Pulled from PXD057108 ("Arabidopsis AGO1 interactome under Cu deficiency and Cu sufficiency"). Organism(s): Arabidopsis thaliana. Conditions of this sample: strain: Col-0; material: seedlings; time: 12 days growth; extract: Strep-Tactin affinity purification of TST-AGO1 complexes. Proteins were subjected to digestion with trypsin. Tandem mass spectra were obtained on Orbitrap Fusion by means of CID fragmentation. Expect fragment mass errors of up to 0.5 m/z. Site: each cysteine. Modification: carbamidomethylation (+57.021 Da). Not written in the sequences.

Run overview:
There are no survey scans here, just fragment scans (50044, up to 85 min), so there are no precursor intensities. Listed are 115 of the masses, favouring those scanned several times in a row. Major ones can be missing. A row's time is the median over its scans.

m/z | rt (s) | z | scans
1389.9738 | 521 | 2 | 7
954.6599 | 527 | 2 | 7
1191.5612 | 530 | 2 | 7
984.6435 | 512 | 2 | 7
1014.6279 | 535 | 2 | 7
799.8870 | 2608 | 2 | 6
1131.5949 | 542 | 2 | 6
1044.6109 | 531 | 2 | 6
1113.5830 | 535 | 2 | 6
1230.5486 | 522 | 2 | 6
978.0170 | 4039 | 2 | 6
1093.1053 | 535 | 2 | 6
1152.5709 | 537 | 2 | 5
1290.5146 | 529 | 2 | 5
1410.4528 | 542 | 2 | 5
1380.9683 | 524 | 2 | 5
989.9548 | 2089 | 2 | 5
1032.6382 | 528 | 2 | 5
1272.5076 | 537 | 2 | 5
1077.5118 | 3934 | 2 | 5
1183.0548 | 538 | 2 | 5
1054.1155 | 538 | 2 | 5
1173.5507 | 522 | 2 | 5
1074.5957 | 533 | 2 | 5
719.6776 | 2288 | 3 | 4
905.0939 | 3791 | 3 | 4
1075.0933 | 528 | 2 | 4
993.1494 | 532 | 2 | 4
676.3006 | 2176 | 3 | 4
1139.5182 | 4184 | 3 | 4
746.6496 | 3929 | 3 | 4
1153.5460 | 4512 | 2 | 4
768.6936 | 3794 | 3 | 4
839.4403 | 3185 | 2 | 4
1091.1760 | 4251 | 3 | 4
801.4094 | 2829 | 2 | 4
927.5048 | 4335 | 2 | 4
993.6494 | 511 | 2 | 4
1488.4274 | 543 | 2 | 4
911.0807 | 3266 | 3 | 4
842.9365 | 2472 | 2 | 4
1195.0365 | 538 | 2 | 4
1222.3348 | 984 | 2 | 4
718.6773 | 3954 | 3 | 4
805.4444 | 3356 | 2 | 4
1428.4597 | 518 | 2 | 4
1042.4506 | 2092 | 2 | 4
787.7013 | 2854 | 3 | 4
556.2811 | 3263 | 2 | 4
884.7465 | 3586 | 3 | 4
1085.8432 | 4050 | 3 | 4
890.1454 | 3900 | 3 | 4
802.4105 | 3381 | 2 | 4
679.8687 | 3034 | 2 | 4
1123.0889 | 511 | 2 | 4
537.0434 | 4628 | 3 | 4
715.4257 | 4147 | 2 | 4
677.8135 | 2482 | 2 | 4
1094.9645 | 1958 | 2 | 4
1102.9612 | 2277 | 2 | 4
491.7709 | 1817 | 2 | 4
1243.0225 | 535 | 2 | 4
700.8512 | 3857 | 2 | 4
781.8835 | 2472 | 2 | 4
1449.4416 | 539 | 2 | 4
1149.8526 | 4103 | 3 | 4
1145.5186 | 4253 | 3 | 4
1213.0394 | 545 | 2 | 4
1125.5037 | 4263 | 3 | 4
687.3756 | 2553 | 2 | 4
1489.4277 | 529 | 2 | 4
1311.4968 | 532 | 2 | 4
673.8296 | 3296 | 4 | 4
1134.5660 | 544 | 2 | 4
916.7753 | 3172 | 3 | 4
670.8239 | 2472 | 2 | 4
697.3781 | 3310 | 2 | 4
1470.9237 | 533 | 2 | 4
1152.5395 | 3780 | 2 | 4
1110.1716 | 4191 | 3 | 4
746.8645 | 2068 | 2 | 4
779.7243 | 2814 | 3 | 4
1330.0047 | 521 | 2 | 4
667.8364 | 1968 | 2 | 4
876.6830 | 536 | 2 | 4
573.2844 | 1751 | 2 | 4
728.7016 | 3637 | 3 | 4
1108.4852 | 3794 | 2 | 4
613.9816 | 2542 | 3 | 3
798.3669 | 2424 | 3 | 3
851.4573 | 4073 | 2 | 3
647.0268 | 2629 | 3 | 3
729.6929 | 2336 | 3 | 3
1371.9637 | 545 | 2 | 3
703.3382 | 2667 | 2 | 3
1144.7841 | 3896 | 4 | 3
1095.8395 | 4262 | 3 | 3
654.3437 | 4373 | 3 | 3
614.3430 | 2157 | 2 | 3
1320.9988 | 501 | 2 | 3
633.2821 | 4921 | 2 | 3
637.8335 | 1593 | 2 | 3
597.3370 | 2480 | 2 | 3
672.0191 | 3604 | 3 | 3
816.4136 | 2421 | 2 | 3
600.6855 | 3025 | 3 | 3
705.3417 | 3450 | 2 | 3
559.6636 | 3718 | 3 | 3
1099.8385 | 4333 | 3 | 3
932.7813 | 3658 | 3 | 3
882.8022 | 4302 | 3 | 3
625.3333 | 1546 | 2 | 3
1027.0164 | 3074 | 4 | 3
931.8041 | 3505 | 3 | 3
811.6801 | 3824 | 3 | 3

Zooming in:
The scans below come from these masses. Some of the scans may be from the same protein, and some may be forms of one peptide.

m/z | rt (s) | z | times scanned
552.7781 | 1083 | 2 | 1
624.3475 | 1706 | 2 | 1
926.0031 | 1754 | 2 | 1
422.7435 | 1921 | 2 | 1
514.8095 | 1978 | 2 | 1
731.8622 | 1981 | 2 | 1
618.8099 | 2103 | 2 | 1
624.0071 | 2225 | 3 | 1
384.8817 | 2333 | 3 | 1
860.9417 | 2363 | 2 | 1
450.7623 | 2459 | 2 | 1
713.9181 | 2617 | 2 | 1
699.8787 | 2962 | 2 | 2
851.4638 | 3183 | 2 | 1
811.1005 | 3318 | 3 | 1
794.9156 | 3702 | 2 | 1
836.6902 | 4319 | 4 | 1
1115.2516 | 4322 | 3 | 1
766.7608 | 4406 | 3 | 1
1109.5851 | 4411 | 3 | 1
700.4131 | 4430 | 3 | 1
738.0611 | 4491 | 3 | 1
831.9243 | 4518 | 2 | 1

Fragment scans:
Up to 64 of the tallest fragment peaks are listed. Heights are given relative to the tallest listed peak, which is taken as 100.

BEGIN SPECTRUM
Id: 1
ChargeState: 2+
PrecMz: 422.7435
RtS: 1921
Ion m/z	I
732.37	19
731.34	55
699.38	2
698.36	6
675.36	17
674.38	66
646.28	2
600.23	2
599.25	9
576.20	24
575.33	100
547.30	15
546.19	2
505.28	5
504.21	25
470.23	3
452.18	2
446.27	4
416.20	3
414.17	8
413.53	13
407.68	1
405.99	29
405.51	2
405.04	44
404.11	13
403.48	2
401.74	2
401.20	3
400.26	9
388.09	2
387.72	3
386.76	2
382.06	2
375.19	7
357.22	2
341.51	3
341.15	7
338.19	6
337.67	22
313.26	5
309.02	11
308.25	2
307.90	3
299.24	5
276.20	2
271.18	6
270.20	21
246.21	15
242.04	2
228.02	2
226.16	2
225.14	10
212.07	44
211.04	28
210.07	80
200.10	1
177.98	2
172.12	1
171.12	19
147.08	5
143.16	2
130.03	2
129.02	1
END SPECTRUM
Peaks accounted for:
y1 +K 147.08
y2 +V 246.21
y3 +E 375.19
y4 +E 504.21
y5 +A 575.33
y6 +V 674.38
y6(2+) 337.67
y7 +G 731.34
b2 +LG 171.12
b3 +V 270.20
b4 +A 341.15
b5 +E 470.23
b6 +E 599.25
b7 +V 698.36
b5-H2O 452.18
a2 143.16
a4 313.26
y4 M+1 505.28
y5 M+1 576.20
b6 M+1 600.23
y6 M+1 675.36
b7 M+1 699.38
y7 M+1 732.37
Top candidate: LGVAEEVK
P(correct): 99%
Protein: Acetyl-CoA carboxylase 1 (ACC1, Q38970) (or a close relative)

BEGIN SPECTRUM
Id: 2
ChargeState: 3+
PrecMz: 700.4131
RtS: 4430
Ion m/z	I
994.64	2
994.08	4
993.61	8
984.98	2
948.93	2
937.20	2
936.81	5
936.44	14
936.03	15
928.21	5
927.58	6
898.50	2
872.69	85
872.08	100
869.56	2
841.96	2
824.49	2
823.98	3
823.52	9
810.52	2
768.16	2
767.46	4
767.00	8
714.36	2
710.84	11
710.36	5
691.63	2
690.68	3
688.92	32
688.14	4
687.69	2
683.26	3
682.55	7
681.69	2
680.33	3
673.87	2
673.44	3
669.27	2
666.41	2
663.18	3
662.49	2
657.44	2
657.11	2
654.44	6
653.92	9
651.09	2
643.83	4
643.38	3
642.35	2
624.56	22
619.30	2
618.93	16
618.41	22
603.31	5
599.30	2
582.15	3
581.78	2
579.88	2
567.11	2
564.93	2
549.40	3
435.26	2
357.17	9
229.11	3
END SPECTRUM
Peaks accounted for:
y11(2+) 603.31
y12(2+) +T 653.92
y13(2+) +L 710.84
y14(2+) +I 767.00
y15(2+) +I 823.52
y16(2+) +P 872.08
y17(2+) +Q 936.03
y17(3+) 624.56
y18(2+) +D 993.61
b2 +LD 229.11
b3 +Q 357.17
b6 +PII 680.33
b12(2+) 643.83
b6-H2O 662.49
Top candidate: LDQPIILTGFSTLNKLLGR
P(correct): 90%
Protein: Acetyl-CoA carboxylase 1 (ACC1, Q38970) (or a close relative)

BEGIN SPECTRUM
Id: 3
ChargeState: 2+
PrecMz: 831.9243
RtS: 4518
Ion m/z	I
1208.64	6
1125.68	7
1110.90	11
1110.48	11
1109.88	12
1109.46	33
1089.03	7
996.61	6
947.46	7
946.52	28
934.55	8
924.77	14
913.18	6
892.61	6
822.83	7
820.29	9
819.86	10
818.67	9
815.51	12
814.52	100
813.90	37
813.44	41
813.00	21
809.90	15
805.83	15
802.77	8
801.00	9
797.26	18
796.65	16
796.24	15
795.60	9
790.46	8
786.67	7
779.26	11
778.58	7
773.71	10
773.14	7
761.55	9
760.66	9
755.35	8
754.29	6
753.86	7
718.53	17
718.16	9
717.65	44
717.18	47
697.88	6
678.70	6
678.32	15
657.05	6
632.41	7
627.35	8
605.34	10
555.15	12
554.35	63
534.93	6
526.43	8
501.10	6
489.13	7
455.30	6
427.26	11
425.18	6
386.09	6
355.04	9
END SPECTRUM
Peaks accounted for:
y5 605.34
y8 +IPM 946.52
y9 +Y 1109.46
y10 +V 1208.64
y11(2+) +F 678.32
b4 455.30
b5 +V 554.35
b6 +Y 717.18
b7-NH3 813.44
a4 427.26
a5 526.43
y8 M+1 947.46
Top candidate: [Gln->pyro-Glu]-QPVFVYIPMMGELR
P(correct): 90%
Protein: Acetyl-CoA carboxylase 1 (ACC1, Q38970) (or a close relative)

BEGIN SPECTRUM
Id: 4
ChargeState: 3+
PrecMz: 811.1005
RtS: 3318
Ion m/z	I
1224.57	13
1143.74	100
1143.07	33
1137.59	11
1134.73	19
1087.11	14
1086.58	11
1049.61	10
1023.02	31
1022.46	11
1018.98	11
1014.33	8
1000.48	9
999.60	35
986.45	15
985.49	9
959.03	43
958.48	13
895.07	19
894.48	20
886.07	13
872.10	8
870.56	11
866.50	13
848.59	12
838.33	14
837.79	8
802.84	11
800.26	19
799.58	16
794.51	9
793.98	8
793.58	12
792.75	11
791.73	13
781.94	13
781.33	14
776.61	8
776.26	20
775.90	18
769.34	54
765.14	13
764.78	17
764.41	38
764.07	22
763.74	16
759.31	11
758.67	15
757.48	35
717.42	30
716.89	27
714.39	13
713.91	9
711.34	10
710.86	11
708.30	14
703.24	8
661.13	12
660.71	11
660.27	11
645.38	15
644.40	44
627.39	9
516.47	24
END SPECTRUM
Peaks accounted for:
y4 516.47
y5 +Q 644.40
y6 +L 757.48
y7 +L 870.56
y8 +E 999.60
b12(2+) 660.27
b13(2+) +I 716.89
b14(2+) +E 781.33
b16(2+) +LL 894.48
b17(2+) +Q 958.48
b18(2+) +Q 1022.46
b20(2+) +QI 1143.07
y5-NH3 627.39
b19(2+) or y19-H2O(2+) 1086.58
y5 M+1 645.38
y6 M+1 758.67
y8 M+1 1000.48
Top candidate: LQDAKQSEAYANIELLQQQIK
P(correct): 99%
Protein: Acetyl-CoA carboxylase 1 (ACC1, Q38970)

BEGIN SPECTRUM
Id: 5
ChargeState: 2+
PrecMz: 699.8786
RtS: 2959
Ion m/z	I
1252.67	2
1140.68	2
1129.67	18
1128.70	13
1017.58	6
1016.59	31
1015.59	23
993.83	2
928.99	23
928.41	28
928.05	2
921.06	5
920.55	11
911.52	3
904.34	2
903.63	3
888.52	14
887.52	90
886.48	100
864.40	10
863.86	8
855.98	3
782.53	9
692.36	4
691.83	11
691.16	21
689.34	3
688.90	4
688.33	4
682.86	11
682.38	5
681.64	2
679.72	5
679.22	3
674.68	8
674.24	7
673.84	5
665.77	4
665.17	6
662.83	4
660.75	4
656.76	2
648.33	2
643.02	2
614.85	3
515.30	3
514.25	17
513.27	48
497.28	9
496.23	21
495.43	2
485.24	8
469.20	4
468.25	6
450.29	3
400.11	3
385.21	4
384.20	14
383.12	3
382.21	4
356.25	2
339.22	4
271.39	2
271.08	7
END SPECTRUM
Peaks accounted for:
y8 886.48
y9 +E 1015.59
y10 +L 1128.70
b3 +GNV 271.08
b4 +L 384.20
b5 +E 513.27
b12 1252.67
b5-NH3 496.23
a4 356.25
parent-H2O(2+) 691.16
parent-NH3(2+) 691.83
b4 M+1 385.21
b5-NH3 M+1 497.28
b5 M+1 514.25
Top candidate: GNVLEPEGTIEIK
P(correct): 90%
Protein: Acetyl-CoA carboxylase 1 (ACC1, Q38970)

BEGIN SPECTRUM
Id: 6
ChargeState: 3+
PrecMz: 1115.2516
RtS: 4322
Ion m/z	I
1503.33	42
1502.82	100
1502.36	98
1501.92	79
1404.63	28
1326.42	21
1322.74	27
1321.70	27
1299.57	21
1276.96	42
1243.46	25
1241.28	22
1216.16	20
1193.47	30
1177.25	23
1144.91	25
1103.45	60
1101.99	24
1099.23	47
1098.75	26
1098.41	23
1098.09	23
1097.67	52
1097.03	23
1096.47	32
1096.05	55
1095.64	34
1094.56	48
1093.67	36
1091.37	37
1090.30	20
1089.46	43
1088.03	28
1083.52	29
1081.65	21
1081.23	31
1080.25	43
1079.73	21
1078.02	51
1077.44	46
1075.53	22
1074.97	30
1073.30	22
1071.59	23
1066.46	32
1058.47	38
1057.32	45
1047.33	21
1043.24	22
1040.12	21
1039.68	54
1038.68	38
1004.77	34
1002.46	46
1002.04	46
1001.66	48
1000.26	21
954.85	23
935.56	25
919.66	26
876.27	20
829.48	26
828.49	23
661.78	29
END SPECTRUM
Peaks accounted for:
y12 1322.74
y12(2+) 661.78
y22(2+) 1241.28
y23(2+) +A 1276.96
y24(2+) +V 1326.42
y28(2+) 1502.36
y28(3+) 1002.04
b22(2+) 1096.05
y9 or y29(3+) 1039.68
y26(2+) or b15-NH3 1404.63
Top candidate: LGGIPVGVVAVETQTVM[Oxidation]QIIPADPGQ[Deamidated]LDSHER
P(correct): 20%
Not ruled out: LGGIPVGVVAVETQTVM[Oxidation]QIIPADPGQLDSHER picked at isotope +1 [15%]; anything else [65%]
Protein: Acetyl-CoA carboxylase 1 (ACC1, Q38970), if the peptide is right

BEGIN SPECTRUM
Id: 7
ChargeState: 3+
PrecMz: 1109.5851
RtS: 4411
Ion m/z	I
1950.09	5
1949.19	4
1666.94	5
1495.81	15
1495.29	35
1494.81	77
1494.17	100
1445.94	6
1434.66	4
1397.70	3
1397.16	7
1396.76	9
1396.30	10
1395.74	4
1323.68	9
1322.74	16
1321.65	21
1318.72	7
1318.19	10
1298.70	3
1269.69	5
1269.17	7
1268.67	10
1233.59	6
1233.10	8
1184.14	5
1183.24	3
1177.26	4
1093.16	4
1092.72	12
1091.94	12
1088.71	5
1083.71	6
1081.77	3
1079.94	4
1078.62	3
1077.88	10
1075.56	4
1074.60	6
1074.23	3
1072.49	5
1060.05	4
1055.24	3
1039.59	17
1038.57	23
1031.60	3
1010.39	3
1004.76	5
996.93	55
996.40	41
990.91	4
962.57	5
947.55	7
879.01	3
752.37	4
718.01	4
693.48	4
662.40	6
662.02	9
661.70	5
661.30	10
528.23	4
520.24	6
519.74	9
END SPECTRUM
Peaks accounted for:
y4 528.23
y9 1038.57
y9(2+) 519.74
y12 +PAD 1321.65
y13 +I 1434.66
y13(2+) 718.01
y21(2+) 1183.24
y24(3+) +VAV 879.01
y26(2+) +GV 1395.74
y28(2+) +PV 1494.17
y28(3+) 996.40
b8 693.48
b11 +VAV 962.57
b12 +E 1091.94
b22-H2O(2+) 1078.62
y12(2+) or b14(2+) 661.30
y9 M+1 1039.59
y12 M+1 1322.74
Top candidate: LGGIPVGVVAVETQTVMQIIPADPGQLDSHER
P(correct): 90%
Protein: Acetyl-CoA carboxylase 1 (ACC1, Q38970)

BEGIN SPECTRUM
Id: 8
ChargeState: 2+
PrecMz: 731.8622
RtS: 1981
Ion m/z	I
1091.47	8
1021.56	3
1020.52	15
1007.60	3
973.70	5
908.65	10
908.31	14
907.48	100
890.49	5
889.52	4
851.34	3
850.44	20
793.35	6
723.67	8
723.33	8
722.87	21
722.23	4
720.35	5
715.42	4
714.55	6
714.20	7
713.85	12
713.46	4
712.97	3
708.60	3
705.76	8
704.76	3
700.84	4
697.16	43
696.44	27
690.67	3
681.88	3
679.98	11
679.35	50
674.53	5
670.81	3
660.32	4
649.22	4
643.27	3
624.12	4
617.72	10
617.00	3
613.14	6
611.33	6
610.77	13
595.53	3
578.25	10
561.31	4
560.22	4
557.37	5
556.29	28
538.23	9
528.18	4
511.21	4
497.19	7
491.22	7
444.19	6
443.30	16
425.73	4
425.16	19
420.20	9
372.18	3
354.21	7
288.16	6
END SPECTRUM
Peaks accounted for:
y4 420.20
y5 +A 491.22
y6 +S 578.25
y7 +T 679.35
y8 +N 793.35
y9 +G 850.44
y9(2+) 425.73
y10 +G 907.48
y11 +I 1020.52
y12 +A 1091.47
y13(2+) +E 610.77
b3 +EIE 372.18
b4 +A 443.30
b5 +I 556.29
y6-H2O 560.22
y10-H2O 889.52
y10-NH3 890.49
b3-H2O 354.21
b4-H2O 425.16
b5-H2O 538.23
parent-H2O(2+) 722.87
b4 M+1 444.19
b5 M+1 557.37
y9 M+1 851.34
y10 M+1 908.31
y11 M+1 1021.56
Top candidate: EIEAIGGNTSASASR
P(correct): 99%
Protein: Probable mitochondrial-processing peptidase subunit alpha-1, mitochondrial (MPPalpha1, Q9ZU25) (or a close relative)

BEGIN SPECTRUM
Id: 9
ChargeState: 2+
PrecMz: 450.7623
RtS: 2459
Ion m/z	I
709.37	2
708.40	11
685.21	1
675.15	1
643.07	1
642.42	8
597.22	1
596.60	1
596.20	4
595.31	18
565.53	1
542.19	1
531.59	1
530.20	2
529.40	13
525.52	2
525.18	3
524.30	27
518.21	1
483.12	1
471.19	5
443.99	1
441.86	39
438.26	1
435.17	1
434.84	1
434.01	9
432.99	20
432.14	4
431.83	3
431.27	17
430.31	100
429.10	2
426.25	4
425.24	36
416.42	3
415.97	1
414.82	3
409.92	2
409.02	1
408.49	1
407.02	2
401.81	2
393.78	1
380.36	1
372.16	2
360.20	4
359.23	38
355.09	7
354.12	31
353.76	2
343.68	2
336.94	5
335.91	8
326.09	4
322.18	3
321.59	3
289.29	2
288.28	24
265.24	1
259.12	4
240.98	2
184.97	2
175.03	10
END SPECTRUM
Peaks accounted for:
y1 +R 175.03
y2 +I 288.28
y3 +A 359.23
y4 +A 430.31
y5 +V 529.40
y6 +L 642.42
b2 +EE 259.12
b3 +L 372.16
b4 +V 471.19
b3-H2O 354.12
b5-H2O 524.30
b6-H2O 595.31
b7-H2O 708.40
parent-H2O(2+) 441.86
b3-H2O M+1 355.09
y3 M+1 360.20
y4 M+1 431.27
b5-H2O M+1 525.18
y5 M+1 530.20
b6-H2O M+1 596.20
b7-H2O M+1 709.37
Top candidate: EELVAAIR
P(correct): 99%
Protein: Acetyl-CoA carboxylase 1 (ACC1, Q38970)

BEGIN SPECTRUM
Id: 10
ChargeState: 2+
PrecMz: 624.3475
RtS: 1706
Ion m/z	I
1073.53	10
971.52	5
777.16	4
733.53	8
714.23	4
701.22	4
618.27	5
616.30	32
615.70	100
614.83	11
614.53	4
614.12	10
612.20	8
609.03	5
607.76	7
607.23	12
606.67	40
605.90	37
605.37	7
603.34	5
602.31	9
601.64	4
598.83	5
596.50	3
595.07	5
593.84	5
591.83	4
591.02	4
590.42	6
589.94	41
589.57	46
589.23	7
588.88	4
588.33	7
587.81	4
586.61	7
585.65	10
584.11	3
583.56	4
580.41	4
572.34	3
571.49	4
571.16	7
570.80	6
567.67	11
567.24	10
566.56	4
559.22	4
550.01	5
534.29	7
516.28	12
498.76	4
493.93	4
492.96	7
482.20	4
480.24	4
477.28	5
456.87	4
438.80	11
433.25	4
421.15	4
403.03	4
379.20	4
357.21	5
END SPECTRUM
Peaks accounted for:
y3 +FVR 421.15
y4 +L 534.29
y7(2+) +GRE 438.80
y9(2+) +KE 567.67
b6 714.23
b9 +LFV 1073.53
y4-H2O 516.28
parent-H2O(2+) 615.70
parent-NH3(2+) 616.30
Top candidate: NKEGRELFVR
P(correct): 50%
Not ruled out: anything else [50%]
Protein: Photosystem II CP47 reaction center protein (psbB, P56777), if the peptide is right

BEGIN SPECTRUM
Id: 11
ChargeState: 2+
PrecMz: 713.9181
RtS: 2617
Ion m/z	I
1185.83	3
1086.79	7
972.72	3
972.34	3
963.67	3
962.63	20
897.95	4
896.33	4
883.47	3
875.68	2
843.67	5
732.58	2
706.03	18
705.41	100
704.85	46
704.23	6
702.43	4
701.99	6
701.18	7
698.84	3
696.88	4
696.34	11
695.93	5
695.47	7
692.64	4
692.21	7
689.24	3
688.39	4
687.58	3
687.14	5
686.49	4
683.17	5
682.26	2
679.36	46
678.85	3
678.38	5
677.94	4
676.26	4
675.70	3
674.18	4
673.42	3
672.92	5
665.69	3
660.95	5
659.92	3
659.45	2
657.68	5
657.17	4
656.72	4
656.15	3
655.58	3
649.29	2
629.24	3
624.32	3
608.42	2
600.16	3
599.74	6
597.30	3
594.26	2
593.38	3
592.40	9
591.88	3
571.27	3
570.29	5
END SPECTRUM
Peaks accounted for:
y6 657.68
y8 +DA 843.67
y9 +E 972.72
y10 +N 1086.79
y11 +V 1185.83
parent-H2O(2+) 705.41
Top candidate: QLVNEDAIIKGVK
P(correct): 99%
Protein: Nicalin (At3g44330, A0A654FDL4)

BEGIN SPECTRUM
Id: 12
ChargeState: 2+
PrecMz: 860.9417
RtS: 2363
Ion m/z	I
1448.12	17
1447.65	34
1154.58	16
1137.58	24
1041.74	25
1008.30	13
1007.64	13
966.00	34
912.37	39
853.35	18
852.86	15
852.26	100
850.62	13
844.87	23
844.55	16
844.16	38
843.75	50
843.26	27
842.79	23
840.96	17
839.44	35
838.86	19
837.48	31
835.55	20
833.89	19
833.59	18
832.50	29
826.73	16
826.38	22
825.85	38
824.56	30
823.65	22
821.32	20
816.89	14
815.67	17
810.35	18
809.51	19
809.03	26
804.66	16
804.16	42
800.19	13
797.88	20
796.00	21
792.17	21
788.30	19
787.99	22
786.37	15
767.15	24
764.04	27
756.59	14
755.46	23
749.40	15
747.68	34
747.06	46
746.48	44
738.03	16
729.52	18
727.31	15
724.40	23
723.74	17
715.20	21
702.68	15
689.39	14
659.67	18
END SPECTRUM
Peaks accounted for:
y8 1007.64
y12(2+) 746.48
parent-H2O(2+) 852.26
Top candidate: TKELLECMGRLDQK
P(correct): 90%
Protein: Acetyl-CoA carboxylase 1 (ACC1, Q38970)

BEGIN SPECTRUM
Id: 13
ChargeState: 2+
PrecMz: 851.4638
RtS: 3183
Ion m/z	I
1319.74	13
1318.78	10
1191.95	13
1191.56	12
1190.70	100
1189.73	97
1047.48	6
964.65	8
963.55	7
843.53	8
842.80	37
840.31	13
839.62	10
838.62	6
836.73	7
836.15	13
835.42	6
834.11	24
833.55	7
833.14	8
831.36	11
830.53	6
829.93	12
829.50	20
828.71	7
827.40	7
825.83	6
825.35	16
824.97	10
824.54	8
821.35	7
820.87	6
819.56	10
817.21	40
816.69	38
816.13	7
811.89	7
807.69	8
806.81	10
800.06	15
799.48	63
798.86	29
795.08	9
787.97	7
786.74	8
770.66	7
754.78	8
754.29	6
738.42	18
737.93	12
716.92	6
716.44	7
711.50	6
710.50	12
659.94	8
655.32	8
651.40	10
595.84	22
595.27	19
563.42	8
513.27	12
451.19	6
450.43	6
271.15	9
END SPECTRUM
Against scan 5, the neutral mass is about 303.17 Da heavier. Shared peaks include that scan's b3 and b5. Moved by the same mass: that scan's y8 to 1189.73 (y10 here), y9 to 1318.78 (y11 here).
Peaks accounted for:
y3 +KFR 450.43
y4 +I 563.42
y8 963.55
y10 +PE 1189.73
y10(2+) 595.27
y11 +E 1318.78
y11(2+) 659.94
y12(2+) +L 716.44
b3 +GNV 271.15
b5 +LE 513.27
parent-H2O(2+) 842.80
Top candidate: GNVLEPEGTIEIKFR
P(correct): 90%
Protein: Acetyl-CoA carboxylase 1 (ACC1, Q38970)

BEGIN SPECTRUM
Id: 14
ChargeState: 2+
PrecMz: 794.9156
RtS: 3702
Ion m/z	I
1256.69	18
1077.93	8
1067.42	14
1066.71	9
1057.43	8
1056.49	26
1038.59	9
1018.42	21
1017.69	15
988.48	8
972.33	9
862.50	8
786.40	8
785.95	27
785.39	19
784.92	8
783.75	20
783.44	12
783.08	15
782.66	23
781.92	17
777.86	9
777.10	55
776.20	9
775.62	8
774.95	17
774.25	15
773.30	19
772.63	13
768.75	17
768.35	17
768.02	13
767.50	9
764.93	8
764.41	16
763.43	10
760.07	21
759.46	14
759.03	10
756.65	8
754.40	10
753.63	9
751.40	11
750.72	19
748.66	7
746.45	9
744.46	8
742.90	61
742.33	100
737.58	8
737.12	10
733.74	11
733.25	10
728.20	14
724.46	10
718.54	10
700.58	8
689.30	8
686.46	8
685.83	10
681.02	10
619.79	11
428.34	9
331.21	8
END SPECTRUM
Peaks accounted for:
b9 744.46
b12 +QLA 1056.49
b14 +SL 1256.69
y4-H2O 428.34
y7-NH3 700.58
b12-H2O 1038.59
parent-H2O(2+) 785.95
b12 M+1 1057.43
Top candidate: SVAAGGATEQLASLNLS
P(correct): 60%
Not ruled out: anything else [40%]
Protein: Polyadenylate-binding protein 2 (PAB2, P42731), if the peptide is right

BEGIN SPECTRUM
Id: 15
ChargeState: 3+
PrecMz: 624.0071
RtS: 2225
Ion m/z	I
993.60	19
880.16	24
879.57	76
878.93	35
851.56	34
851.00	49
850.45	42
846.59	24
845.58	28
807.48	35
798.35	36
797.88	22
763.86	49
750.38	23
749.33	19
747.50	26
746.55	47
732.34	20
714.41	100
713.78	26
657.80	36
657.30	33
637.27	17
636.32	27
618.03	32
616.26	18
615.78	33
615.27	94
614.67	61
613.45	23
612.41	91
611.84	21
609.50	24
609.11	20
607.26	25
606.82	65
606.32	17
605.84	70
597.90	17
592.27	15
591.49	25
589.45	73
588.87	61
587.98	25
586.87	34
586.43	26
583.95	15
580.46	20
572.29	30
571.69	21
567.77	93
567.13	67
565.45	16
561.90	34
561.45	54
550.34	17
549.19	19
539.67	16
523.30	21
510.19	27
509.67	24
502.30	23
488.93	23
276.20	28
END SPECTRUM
Peaks accounted for:
y2 +TR 276.20
y5 +SGE 549.19
y6 +S 636.32
y7 +L 749.33
y9(2+) +VK 488.93
y12(2+) +AHE 657.80
y13(2+) +I 713.78
y14(2+) +V 763.86
y16(2+) +SS 850.45
y17(2+) +G 878.93
b10 993.60
b11(2+) +K 561.45
y7-NH3 732.34
b16(2+) or y15-H2O(2+) 797.88
Top candidate: IGSSVIAHEVKLSSGETR
P(correct): 99%
Protein: Acetyl-CoA carboxylase 1 (ACC1, Q38970)

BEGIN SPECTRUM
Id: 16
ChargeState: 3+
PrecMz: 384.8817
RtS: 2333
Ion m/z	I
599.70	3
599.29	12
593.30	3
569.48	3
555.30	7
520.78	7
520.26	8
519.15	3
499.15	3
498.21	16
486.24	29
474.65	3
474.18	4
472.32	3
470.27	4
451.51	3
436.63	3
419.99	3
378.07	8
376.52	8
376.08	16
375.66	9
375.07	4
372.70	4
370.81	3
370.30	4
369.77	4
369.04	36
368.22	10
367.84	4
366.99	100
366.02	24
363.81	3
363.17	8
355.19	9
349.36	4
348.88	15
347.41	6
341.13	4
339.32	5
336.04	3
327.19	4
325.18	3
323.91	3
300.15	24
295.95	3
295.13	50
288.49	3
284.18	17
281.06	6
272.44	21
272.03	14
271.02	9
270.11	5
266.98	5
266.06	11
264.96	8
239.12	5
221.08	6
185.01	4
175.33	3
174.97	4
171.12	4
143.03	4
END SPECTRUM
Peaks accounted for: -
Top candidate: no peptide assigned

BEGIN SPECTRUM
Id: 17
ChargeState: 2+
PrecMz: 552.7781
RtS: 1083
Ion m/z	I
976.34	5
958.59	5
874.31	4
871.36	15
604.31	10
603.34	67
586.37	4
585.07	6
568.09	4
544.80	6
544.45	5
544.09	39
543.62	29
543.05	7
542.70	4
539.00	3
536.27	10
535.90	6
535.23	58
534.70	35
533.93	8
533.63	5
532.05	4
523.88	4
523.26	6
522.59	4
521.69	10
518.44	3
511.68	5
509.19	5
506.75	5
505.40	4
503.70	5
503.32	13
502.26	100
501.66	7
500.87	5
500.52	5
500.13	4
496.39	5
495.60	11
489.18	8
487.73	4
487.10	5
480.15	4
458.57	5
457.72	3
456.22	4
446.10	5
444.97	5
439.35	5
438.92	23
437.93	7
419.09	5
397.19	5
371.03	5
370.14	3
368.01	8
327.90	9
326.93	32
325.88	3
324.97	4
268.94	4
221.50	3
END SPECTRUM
Peaks accounted for:
y6 603.34
b4 502.26
b8 871.36
b9 +S 958.59
y6-NH3 586.37
b3-NH3 370.14
parent-H2O(2+) 544.09
b4 M+1 503.32
y6 M+1 604.31
Top candidate: VMRDPNGTSK
P(correct): 99%
Protein: Polyadenylate-binding protein 2 (PAB2, P42731)

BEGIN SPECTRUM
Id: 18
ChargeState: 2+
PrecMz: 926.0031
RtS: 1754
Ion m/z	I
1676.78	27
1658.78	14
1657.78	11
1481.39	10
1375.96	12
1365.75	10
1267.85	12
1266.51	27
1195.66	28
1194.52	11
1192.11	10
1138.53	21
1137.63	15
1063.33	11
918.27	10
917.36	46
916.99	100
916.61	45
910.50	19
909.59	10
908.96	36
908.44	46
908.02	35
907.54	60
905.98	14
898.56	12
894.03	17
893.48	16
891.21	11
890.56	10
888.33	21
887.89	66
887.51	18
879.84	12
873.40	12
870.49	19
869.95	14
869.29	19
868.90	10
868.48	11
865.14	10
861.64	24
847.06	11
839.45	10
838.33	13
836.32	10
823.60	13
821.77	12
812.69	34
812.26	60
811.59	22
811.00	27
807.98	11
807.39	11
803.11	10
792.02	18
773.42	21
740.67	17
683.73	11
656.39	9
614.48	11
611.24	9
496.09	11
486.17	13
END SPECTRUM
Peaks accounted for:
y5 611.24
y10 1137.63
y11 +G 1194.52
y14(2+) +DVA 740.67
b4 486.17
b6 +VA 656.39
b9 +GGK 898.56
y7-NH3 836.32
b16-H2O 1657.78
b16-NH3 1658.78
parent-H2O(2+) 916.61
parent-NH3(2+) 917.36
Top candidate: ELKDVAGGKVNQAHLDR picked at isotope +1
P(correct): 35%
Not ruled out: ELKDVAGGKVN[Deamidated]QAHLDR [10%]; ELKDVAGGKVNQ[Deamidated]AHLDR [10%]; anything else [45%]
Either deamidation, or the instrument picked a heavier isotope.
Protein: Probable mitochondrial-processing peptidase subunit alpha-1, mitochondrial (MPPalpha1, Q9ZU25), if the peptide is right

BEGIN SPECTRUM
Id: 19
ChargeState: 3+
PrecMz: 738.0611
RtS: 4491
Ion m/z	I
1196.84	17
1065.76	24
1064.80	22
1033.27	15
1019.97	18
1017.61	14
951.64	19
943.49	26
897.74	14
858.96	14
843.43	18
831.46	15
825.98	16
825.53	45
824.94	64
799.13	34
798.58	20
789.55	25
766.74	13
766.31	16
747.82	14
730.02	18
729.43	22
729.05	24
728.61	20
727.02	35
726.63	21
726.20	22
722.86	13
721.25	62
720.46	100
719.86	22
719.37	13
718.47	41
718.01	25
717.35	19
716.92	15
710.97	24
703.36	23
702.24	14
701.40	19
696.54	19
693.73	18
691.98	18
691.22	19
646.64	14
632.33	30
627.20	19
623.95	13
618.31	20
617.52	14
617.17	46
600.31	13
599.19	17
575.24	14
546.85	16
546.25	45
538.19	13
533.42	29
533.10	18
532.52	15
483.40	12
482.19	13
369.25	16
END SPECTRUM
Peaks accounted for:
y4 546.25
y5 +A 617.17
y6 +T 718.47
y7 +L 831.46
y9 +GE 1017.61
b4 369.25
b5 +I 482.19
b9 951.64
b10 +I 1064.80
b10(2+) 533.10
b14(2+) 747.82
b15(2+) +T 798.58
b16-H2O(2+) 824.94
y6 M+1 719.37
Top candidate: SPAIINLLEIMGELTADQQR
P(correct): 90%
Protein: E3 ubiquitin-protein ligase UPL3 (UPL3, Q6WWW4)

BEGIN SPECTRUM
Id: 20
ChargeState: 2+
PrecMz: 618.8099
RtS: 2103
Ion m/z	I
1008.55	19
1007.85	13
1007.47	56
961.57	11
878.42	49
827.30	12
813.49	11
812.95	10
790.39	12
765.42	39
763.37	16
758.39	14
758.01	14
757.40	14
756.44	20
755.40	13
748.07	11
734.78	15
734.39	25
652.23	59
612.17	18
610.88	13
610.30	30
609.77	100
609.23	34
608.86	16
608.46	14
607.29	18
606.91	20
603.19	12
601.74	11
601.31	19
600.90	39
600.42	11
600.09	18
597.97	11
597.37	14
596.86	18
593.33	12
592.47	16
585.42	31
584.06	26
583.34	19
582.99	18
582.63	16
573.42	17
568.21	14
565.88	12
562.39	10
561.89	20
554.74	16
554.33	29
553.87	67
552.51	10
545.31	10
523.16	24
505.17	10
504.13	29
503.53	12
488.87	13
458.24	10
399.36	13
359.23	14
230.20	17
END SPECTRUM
Peaks accounted for:
y4 523.16
y5 +E 652.23
y6 +L 765.42
y7 +L 878.42
y8 +E 1007.47
b2 +TK 230.20
b3 +E 359.23
b5 +LL 585.42
parent-H2O(2+) 609.77
Top candidate: TKELLECMGR
P(correct): 99%
Protein: Acetyl-CoA carboxylase 1 (ACC1, Q38970)

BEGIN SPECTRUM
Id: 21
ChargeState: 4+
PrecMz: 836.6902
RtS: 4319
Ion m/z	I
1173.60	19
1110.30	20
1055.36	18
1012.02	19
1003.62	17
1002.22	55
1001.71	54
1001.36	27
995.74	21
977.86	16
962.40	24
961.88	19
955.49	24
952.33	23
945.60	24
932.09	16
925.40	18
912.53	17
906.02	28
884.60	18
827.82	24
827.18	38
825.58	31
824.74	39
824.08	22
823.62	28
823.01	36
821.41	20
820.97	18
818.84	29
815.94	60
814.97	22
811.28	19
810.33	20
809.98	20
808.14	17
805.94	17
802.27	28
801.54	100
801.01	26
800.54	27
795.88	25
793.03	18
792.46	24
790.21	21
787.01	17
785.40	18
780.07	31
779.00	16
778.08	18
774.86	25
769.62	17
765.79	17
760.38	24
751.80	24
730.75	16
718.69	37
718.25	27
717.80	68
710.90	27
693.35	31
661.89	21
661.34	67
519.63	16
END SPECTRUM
Peaks accounted for:
y28(3+) 1001.71
b8 693.35
b9 +V 792.46
y19(3+) or y13(2+) 717.80
y18(2+) or b20(2+) 1012.02
Top candidate: LGGIPVGVVAVETQTVM[Oxidation]QIIPADPGQLDSHER picked at isotope +1
P(correct): 45%
Not ruled out: LGGIPVGVVAVETQTVM[Oxidation]Q[Deamidated]IIPADPGQLDSHER [5%]; anything else [50%]
Protein: Acetyl-CoA carboxylase 1 (ACC1, Q38970), if the peptide is right

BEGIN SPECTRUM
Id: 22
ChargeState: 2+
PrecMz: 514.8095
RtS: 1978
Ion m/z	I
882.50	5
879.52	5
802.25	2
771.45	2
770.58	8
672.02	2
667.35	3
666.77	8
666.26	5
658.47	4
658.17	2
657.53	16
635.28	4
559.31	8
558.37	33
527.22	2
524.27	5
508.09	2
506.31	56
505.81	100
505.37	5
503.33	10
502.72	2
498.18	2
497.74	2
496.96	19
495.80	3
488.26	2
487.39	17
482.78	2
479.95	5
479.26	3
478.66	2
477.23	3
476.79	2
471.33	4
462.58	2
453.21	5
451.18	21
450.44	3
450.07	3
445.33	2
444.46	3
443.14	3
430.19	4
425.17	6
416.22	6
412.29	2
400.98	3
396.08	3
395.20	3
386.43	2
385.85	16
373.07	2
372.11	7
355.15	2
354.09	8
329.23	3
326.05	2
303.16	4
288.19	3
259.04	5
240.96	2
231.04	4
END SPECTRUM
Compared with scan 9, this peptide measures about 128.09 Da heavier. Shared peaks include scan 9's b2, b3 and b4. Moved by the same mass: that scan's y1 to 303.16 (y2 here), y2 to 416.22 (y3 here), y3 to 487.39 (y4 here), y4 to 558.37 (y5 here), y5 to 657.53 (y6 here).
Peaks accounted for:
y2 +RK 303.16
y3 +I 416.22
y4 +A 487.39
y5 +A 558.37
y6 +V 657.53
y7 +L 770.58
y7(2+) 385.85
b2 +EE 259.04
b3 +L 372.11
b4 +V 471.33
b3-H2O 354.09
b4-H2O 453.21
b5-H2O 524.27
a2 231.04
parent-H2O(2+) 505.81
b3-H2O M+1 355.15
b3 M+1 373.07
y4 M+1 488.26
y5 M+1 559.31
y7 M+1 771.45
Top candidate: EELVAAIRK
P(correct): 99%
Protein: Acetyl-CoA carboxylase 1 (ACC1, Q38970)

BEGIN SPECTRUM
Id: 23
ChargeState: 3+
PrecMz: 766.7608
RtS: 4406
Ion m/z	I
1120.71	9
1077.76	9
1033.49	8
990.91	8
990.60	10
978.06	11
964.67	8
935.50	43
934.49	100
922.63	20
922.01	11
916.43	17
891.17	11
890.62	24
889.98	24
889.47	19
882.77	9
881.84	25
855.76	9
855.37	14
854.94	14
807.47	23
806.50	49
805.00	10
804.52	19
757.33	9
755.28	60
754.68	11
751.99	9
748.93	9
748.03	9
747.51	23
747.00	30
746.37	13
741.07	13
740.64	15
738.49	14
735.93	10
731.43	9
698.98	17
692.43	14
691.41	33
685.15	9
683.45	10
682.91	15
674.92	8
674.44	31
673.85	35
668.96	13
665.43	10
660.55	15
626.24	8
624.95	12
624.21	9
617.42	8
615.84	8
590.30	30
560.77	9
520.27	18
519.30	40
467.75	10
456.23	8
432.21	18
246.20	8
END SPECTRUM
Peaks accounted for:
y2 +AR 246.20
y4 +SV 432.21
y5 +S 519.30
y6 +A 590.30
y7 +T 691.41
y8 +D 806.50
y9 +Q 934.49
y9(2+) 467.75
y10 +V 1033.49
y11 +S 1120.71
y11(2+) 560.77
y18(2+) 922.01
b4 456.23
b9 964.67
b10 +L 1077.76
b13(2+) +TSV 682.91
b14(2+) +Q 747.00
b15(2+) +D 804.52
b16(2+) +T 854.94
b17(2+) +A 890.62
y9-H2O 916.43
b13-H2O(2+) 673.85
y5 M+1 520.27
y7 M+1 692.43
y8 M+1 807.47
y9 M+1 935.50
Top candidate: IDLNPIKGLLTSVQDTASSVAR
P(correct): 99%
Protein: Probable plastid-lipid-associated protein 1, chloroplastic (PAP1, O81439)

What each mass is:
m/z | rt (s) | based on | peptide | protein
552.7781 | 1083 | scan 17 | VMRDPNGTSK | PAB2
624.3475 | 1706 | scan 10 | NKEGRELFVR (uncertain) | psbB, if the peptide is right
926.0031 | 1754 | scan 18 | ELKDVAGGKVNQAHLDR picked at isotope +1 (only a guess) | MPPalpha1, if the peptide is right
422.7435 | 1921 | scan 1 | LGVAEEVK | ACC1 (or a close relative)
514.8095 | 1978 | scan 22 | EELVAAIRK | ACC1
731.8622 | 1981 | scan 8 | EIEAIGGNTSASASR | MPPalpha1 (or a close relative)
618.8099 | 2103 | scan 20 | TKELLECMGR | ACC1
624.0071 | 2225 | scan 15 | IGSSVIAHEVKLSSGETR | ACC1
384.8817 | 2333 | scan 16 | unknown | -
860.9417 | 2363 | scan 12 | TKELLECMGRLDQK | ACC1
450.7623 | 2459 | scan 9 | EELVAAIR | ACC1
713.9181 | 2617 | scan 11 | QLVNEDAIIKGVK | Nicalin (A0A654FDL4)
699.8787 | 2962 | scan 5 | GNVLEPEGTIEIK | ACC1
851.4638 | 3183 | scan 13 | GNVLEPEGTIEIKFR | ACC1
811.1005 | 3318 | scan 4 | LQDAKQSEAYANIELLQQQIK | ACC1
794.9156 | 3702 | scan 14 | SVAAGGATEQLASLNLS (uncertain) | PAB2, if the peptide is right
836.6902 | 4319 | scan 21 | LGGIPVGVVAVETQTVM[Oxidation]QIIPADPGQLDSHER picked at isotope +1 (only a guess) | ACC1, if the peptide is right
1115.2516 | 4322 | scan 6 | LGGIPVGVVAVETQTVM[Oxidation]QIIPADPGQ[Deamidated]LDSHER (only a guess) | ACC1, if the peptide is right
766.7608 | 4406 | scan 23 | IDLNPIKGLLTSVQDTASSVAR | PAP1
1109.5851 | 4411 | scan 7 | LGGIPVGVVAVETQTVMQIIPADPGQLDSHER | ACC1
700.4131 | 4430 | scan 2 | LDQPIILTGFSTLNKLLGR | ACC1 (or a close relative)
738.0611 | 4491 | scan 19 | SPAIINLLEIMGELTADQQR | UPL3
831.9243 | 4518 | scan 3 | [Gln->pyro-Glu]-QPVFVYIPMMGELR | ACC1 (or a close relative)

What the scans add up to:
- Scans 1, 2, 3, 4, 5, 7, 9, 12, 13, 15, 20 and 22: 12 peptides of Acetyl-CoA carboxylase 1 (ACC1, Q38970). These scans cover residues 1642-1649, 1679-1696, 1759-1777, 1892-1923, 1990-2003, 2029-2057, 2065-2085 and 2243-2251 of its 2254 residues. 3 of the peptides could also come from a close relative. Scans 6 and 21 may belong here too.